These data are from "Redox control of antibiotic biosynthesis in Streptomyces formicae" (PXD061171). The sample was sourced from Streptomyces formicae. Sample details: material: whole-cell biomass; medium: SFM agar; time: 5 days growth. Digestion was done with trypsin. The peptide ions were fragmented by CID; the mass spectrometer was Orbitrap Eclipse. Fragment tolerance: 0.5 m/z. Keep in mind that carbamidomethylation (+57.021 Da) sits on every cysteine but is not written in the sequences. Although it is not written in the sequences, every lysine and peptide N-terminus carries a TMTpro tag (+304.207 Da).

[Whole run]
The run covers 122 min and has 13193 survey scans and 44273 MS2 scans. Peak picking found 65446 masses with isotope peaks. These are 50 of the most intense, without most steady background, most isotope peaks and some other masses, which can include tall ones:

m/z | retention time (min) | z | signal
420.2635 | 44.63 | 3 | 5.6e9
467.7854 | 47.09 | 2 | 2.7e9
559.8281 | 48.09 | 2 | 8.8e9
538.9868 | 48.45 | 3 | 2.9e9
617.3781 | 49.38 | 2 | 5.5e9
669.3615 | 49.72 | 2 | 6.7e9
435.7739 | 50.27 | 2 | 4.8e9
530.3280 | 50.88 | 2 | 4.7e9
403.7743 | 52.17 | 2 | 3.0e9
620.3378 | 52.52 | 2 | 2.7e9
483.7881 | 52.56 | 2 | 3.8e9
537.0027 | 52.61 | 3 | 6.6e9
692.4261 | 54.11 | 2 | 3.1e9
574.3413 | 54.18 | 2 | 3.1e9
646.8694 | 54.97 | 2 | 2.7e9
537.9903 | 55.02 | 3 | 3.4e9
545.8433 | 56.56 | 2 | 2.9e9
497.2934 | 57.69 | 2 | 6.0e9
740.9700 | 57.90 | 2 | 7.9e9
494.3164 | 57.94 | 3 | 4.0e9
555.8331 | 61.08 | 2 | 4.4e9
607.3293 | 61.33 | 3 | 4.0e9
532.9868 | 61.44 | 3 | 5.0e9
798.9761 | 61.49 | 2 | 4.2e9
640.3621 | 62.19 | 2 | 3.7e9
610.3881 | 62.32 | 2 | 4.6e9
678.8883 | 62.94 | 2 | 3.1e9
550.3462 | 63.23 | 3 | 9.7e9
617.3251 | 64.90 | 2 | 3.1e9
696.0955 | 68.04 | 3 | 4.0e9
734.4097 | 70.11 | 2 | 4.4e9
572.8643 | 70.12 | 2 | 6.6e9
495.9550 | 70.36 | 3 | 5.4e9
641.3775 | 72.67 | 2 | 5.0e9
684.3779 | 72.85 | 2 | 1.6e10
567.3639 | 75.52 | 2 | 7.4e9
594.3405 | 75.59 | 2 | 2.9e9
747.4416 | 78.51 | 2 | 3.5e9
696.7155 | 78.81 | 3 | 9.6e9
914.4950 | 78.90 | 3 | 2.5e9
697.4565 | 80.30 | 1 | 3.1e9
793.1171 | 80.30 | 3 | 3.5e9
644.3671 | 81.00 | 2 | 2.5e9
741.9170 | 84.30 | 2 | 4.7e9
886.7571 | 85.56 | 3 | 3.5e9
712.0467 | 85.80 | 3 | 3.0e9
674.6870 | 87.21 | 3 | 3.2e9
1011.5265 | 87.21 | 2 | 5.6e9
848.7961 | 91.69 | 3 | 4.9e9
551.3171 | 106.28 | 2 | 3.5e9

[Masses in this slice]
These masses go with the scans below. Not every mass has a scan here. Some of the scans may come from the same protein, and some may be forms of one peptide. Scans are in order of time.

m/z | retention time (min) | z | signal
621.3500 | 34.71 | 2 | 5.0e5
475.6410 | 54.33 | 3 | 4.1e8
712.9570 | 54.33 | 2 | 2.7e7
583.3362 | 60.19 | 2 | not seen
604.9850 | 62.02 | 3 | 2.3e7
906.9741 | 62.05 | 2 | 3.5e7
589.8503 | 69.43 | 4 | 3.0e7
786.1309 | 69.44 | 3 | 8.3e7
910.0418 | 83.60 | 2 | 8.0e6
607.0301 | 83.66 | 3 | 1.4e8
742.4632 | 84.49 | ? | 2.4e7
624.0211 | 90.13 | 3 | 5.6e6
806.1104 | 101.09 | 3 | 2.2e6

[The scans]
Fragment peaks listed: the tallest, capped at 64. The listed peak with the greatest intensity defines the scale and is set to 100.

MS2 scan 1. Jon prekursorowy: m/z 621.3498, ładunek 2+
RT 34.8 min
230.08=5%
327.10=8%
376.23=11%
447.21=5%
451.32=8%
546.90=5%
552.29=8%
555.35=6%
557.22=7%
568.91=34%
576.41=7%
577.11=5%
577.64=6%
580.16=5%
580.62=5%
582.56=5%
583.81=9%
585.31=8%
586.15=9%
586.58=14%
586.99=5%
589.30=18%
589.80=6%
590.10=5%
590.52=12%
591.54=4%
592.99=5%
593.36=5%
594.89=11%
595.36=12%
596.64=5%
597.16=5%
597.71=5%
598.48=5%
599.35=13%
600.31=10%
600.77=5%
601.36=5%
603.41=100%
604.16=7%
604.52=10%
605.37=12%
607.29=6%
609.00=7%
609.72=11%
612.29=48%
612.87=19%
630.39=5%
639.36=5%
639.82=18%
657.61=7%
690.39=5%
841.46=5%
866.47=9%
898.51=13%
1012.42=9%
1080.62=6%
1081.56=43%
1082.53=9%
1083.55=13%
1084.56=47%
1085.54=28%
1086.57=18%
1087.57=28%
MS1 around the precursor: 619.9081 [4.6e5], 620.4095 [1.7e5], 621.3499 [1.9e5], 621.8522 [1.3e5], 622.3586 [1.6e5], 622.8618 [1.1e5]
Assigned peaks: y3 230.08, y4 327.10, y7 552.29, y10 866.47, b1 376.23, b2 447.21, b4 690.39, b8 1012.42, b10++ 583.81, b6-NH3 841.46, b7-NH3 898.51, parent-H2O++ 612.29
Top hit: AASRPAGPPGG
P(correct): 0.99
Source protein: Ribonuclease E (KY5_2715c, A0A291Q8D8)

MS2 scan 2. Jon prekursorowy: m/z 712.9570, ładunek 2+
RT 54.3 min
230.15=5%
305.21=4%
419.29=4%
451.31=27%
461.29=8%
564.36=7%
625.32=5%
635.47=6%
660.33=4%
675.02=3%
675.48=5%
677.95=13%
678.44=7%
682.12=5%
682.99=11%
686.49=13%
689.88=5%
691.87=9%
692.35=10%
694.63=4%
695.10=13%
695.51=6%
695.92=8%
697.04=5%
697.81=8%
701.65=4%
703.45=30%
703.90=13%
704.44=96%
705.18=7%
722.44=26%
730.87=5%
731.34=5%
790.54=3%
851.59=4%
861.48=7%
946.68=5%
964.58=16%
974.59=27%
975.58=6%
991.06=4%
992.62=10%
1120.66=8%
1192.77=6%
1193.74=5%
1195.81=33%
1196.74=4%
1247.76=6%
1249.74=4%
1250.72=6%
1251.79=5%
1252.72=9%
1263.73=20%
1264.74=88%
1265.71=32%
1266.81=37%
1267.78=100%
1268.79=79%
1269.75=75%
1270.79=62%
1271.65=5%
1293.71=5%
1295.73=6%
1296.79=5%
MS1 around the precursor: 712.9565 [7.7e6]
Assigned peaks: y1 451.31, y2 564.36, y3 635.47, y4 722.44, y5 851.59, y6 964.58, b1 461.29, b3 703.45, b4 790.54, b5 861.48, b6 974.59, b3-NH3 686.49, a3 675.48, parent-H2O++ 703.90, b6 M+1 975.58
Top hit: RIESALK
P(correct): 0.99
Source protein: Ribonuclease E (KY5_2715c, A0A291Q8D8)

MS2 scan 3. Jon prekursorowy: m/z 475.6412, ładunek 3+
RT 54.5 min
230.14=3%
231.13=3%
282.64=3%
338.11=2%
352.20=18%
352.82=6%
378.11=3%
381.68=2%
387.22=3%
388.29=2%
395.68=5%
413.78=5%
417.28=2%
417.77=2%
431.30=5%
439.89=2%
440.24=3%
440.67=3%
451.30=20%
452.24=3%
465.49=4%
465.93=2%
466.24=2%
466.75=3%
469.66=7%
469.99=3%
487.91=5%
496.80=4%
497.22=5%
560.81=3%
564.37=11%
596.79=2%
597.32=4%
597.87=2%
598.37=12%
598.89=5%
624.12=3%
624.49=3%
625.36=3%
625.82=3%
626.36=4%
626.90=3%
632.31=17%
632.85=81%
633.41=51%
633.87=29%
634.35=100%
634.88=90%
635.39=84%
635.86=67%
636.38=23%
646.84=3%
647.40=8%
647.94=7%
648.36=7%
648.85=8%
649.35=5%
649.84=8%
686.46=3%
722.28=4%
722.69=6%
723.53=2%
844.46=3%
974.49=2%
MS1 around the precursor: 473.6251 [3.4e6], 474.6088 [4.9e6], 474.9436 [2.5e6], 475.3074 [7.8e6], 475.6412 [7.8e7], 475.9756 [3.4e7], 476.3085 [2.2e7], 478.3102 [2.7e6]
Same neutral mass as scan 2, at another charge and at about the same time. Recurring here: scan 2's b6, y1, y2 and y3.
Assigned peaks: y1 451.30, y2 564.37, y3 635.39, b3++ 352.20, b4++ 395.68, b5++ 431.30, b6 974.49, b6++ 487.91, y1 M+1 452.24
Top hit: RIESALK
P(correct): 0.98
Source protein: Ribonuclease E (KY5_2715c, A0A291Q8D8)

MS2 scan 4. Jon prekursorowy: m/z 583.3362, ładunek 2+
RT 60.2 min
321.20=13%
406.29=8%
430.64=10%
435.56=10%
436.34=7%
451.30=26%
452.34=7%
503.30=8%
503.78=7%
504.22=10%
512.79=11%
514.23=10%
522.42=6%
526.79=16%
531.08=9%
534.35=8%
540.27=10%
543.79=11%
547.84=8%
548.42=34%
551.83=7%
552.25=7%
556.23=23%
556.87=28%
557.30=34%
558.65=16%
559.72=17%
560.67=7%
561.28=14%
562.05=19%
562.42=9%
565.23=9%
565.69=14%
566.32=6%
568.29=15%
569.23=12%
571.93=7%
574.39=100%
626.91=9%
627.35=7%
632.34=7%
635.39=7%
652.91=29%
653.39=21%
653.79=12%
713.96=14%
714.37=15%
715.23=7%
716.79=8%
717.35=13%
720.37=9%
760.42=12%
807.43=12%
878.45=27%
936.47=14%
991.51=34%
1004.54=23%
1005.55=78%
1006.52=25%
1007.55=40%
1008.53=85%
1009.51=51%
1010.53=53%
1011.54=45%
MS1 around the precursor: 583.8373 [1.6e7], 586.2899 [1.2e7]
Assigned peaks: y5 632.34, y6 760.42, b1 406.29, b2 534.35, b3 720.37, b4 807.43, b5 878.45, b6 991.51, parent-H2O++ 574.39
Top hit: TQWSALR
P(correct): 0.90
Source protein: Pantothenate kinase (coaA, A0A291QDS0)

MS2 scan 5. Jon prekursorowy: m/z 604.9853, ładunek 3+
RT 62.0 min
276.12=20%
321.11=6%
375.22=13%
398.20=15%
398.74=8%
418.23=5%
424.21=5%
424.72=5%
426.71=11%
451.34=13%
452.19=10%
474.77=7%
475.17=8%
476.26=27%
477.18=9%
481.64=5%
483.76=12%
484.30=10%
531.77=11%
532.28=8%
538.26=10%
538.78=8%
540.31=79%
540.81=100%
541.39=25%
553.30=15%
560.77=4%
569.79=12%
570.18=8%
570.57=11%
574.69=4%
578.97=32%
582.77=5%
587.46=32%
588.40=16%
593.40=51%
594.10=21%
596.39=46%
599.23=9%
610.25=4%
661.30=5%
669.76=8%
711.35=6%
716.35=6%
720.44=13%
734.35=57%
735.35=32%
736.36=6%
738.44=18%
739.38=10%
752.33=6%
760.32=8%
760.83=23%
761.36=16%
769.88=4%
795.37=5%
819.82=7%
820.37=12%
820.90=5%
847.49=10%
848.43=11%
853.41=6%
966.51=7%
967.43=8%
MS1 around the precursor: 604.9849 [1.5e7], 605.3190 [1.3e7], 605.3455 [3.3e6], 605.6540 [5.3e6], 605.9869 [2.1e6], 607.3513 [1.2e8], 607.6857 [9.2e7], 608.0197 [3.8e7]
Assigned peaks: y2 276.12, y3 375.22, y4 476.26, y6 734.35, y7 847.49, y7++ 424.72, y10++ 538.26, b2 553.30, b3 610.25, b4 738.44, b5 795.37, b7 966.51, b7++ 483.76, b8++ 540.31, b13++ 820.37, y6-H2O 716.35, b7-H2O++ 474.77, b12-H2O++ 760.32, parent-H2O+++ 599.23, y4 M+1 477.18, y6 M+1 735.35, b4 M+1 739.38
Top hit: FTGQGGNLEETVTR
P(correct): 0.99
Source protein: Ribonuclease E (KY5_2715c, A0A291Q8D8)

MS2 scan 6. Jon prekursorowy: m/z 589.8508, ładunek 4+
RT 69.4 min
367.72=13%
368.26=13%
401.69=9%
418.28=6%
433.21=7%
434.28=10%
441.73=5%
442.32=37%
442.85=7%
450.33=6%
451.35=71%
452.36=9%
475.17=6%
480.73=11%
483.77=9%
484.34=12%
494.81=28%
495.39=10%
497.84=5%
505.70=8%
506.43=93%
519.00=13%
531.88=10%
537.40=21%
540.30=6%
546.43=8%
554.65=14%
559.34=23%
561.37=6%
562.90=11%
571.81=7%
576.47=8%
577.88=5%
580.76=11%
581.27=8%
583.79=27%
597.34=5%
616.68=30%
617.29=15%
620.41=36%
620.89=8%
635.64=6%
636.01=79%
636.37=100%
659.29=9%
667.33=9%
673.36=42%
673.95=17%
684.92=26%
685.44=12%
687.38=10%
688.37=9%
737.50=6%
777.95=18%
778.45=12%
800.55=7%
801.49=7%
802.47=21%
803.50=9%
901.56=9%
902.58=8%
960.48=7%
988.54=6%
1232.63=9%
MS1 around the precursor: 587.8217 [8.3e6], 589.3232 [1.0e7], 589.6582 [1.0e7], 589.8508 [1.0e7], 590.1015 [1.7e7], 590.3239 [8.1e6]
Assigned peaks: y1 451.35, y2++ 442.32, y3++ 506.43, y4++ 562.90, y5++ 620.41, y6++ 684.92, y7++ 777.95, b1 418.28, b2 546.43, b4 802.47, b5 988.54, b5++ 494.81, b6++ 559.34, b7 1232.63, b7++ 616.68, b8++ 673.36, b9++ 737.50, y1-NH3 434.28, y1 M+1 452.36, b4 M+1 803.50
Top hit: LQQQWEDIQKK
P(correct): 0.99
Source protein: Ribonuclease E (KY5_2715c, A0A291Q8D8)

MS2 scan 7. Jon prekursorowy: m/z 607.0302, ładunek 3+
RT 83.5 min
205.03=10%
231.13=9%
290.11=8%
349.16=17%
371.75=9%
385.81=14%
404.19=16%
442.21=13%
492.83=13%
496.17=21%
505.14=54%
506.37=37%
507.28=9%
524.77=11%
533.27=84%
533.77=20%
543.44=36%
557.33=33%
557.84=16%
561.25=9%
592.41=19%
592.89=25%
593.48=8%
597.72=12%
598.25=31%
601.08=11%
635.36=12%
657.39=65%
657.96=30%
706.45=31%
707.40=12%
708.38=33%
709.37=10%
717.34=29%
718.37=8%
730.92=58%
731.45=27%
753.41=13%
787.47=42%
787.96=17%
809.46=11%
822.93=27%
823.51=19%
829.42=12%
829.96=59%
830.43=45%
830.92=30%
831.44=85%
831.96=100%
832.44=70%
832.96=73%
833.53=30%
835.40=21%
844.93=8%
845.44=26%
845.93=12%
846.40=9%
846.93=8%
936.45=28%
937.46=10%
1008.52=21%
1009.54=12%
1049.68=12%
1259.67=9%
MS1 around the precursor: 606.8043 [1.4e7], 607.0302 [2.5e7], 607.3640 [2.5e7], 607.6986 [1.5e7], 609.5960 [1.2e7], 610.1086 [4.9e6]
Assigned peaks: y5 635.36, y6 706.45, y7 835.40, y8 936.45, y9 1049.68, y11 1259.67, b1++ 231.13, b4++ 385.81, b6++ 492.83, b7++ 557.33, b8++ 592.89, b10++ 730.92, b11++ 787.47, b12++ 822.93, b4-NH3 753.41, b3 or b9++ 657.39, parent-H2O+++ 601.08, y6 M+1 707.40, y8 M+1 937.46
Top hit: RVPIITEAEFLAR
P(correct): 0.99
Source protein: Ribonuclease E (KY5_2715c, A0A291Q8D8)

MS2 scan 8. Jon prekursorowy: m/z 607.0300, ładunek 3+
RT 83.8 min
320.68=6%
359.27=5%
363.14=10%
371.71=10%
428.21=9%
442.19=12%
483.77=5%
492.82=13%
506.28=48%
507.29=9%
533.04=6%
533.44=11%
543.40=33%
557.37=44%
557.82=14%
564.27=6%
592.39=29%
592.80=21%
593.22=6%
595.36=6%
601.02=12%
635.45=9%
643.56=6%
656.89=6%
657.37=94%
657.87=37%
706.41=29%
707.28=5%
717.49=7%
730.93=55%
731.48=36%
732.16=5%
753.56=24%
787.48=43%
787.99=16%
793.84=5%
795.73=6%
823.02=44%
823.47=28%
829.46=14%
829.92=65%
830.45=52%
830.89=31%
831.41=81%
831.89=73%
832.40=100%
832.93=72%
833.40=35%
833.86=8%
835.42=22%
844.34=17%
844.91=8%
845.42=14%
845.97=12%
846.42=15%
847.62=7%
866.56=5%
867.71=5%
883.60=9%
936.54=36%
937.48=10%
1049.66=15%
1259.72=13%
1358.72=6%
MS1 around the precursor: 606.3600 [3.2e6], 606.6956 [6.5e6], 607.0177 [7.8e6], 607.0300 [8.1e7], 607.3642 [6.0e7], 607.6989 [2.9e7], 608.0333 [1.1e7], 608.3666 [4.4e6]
The same precursor as scan 7 and at about the same time. Recurring here: scan 7's b11++, b12++, y5, y6, y7, y8, y9 and y11.
Assigned peaks: y3 359.27, y4 506.28, y5 635.45, y6 706.41, y7 835.42, y8 936.54, y9 1049.66, y11 1259.72, y12 1358.72, b5 883.60, b5++ 442.19, b6++ 492.82, b7++ 557.37, b8++ 592.80, b9++ 657.87, b10++ 730.93, b11++ 787.48, b12++ 823.02, b2-NH3 543.40, b4-NH3 753.56, b5-NH3 866.56, b6-H2O++ 483.77, parent-H2O+++ 601.02, y4 M+1 507.29, y6 M+1 707.28, y8 M+1 937.48
Top hit: RVPIITEAEFLAR
P(correct): 0.99
Source protein: Ribonuclease E (KY5_2715c, A0A291Q8D8)

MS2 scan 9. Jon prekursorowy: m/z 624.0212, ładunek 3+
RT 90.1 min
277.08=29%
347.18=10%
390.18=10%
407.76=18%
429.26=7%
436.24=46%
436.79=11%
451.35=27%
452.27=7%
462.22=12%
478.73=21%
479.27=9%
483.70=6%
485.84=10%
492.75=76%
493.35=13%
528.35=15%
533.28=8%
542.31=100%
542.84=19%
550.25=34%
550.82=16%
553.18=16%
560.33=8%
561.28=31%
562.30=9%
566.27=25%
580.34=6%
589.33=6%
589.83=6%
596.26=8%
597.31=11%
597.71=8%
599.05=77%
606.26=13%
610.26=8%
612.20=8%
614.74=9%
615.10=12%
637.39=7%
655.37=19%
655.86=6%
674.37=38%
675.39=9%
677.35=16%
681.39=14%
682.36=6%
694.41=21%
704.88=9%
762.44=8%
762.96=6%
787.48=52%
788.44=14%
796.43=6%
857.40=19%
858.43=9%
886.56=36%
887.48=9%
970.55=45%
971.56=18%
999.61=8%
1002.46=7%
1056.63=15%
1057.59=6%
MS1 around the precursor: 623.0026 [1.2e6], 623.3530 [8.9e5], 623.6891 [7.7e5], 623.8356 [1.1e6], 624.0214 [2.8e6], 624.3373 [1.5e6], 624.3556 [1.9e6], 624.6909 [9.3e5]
Assigned peaks: y3 347.18, y4 462.22, y5 561.28, y6 674.37, y7 787.48, y8 886.56, y9 999.61, y10 1056.63, y11++ 597.31, b3 677.35, b4++ 407.76, b5++ 436.24, b6++ 492.75, b7++ 542.31, b8++ 599.05, b9++ 655.86, b10++ 704.88, b11++ 762.44, b4-H2O 796.43, b7-H2O++ 533.28, b8-H2O++ 589.83, y6 M+1 675.39, y7 M+1 788.44, y8 M+1 887.48, y10 M+1 1057.59
Top hit: AWDHGLVLLVDTAR
P(correct): 0.99
Source protein: HTH domain of SpoOJ/ParA/ParB/repB family protein (KY5_1692, A0A291Q4K7)

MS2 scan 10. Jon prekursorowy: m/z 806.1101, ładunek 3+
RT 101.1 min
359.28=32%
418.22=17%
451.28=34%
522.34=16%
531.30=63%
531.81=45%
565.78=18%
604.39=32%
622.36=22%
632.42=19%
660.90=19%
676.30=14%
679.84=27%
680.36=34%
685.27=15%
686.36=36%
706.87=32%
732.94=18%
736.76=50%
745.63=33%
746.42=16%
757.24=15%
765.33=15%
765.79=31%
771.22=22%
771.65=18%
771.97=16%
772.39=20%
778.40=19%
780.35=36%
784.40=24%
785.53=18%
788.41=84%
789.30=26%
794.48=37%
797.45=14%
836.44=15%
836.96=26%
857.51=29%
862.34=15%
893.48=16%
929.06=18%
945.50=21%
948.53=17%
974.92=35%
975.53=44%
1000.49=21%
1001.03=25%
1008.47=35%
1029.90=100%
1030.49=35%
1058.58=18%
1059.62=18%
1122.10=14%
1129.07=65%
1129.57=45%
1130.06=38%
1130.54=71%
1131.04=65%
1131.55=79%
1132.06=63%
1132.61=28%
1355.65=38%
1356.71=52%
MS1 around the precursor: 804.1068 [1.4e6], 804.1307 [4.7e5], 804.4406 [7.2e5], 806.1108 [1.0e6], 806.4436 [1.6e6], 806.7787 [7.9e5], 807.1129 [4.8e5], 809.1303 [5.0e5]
Assigned peaks: y3 359.28, y6 632.42, y7 745.63, y9 945.50, y10 1058.58, y13 1355.65, y18++ 1000.49, b1 418.22, b2 604.39, b6++ 531.30, b9++ 680.36, b10++ 736.76, b11++ 771.97, b12++ 836.44, b13++ 893.48, b16++ 1029.90, b18++ 1122.10, y8-NH3 857.51
Top hit: LWSVRDPAEIAEIASDLAR
P(correct): 0.99
Source protein: HTH domain of SpoOJ/ParA/ParB/repB family protein (KY5_1692, A0A291Q4K7)

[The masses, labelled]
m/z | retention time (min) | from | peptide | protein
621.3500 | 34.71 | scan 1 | AASRPAGPPGG | Ribonuclease E (A0A291Q8D8)
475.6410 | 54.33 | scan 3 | RIESALK | Ribonuclease E (A0A291Q8D8)
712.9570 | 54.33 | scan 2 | RIESALK | Ribonuclease E (A0A291Q8D8)
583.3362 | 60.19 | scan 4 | TQWSALR | coaA
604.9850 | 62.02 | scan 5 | FTGQGGNLEETVTR | Ribonuclease E (A0A291Q8D8)
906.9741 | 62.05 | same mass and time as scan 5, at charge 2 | FTGQGGNLEETVTR | Ribonuclease E (A0A291Q8D8)
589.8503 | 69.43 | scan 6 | LQQQWEDIQKK | Ribonuclease E (A0A291Q8D8)
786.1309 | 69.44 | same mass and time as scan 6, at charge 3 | LQQQWEDIQKK | Ribonuclease E (A0A291Q8D8)
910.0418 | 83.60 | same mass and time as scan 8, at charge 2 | RVPIITEAEFLAR | Ribonuclease E (A0A291Q8D8)
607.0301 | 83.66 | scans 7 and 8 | RVPIITEAEFLAR | Ribonuclease E (A0A291Q8D8)
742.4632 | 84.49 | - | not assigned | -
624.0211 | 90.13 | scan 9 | AWDHGLVLLVDTAR | HTH domain of SpoOJ/ParA/ParB/repB family protein (A0A291Q4K7)
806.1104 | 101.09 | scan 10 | LWSVRDPAEIAEIASDLAR | HTH domain of SpoOJ/ParA/ParB/repB family protein (A0A291Q4K7)

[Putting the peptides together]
- Scans 1, 2, 3, 5, 6, 7 and 8: 5 peptides of Ribonuclease E (KY5_2715c, A0A291Q8D8). These scans cover residues 29-39, 531-543, 632-638, 728-738 and 851-864 of its 1325 residues.
- Scans 9 and 10: 2 peptides of HTH domain of SpoOJ/ParA/ParB/repB family protein (KY5_1692, A0A291Q4K7). These scans cover residues 193-211 and 238-251 of its 425 residues.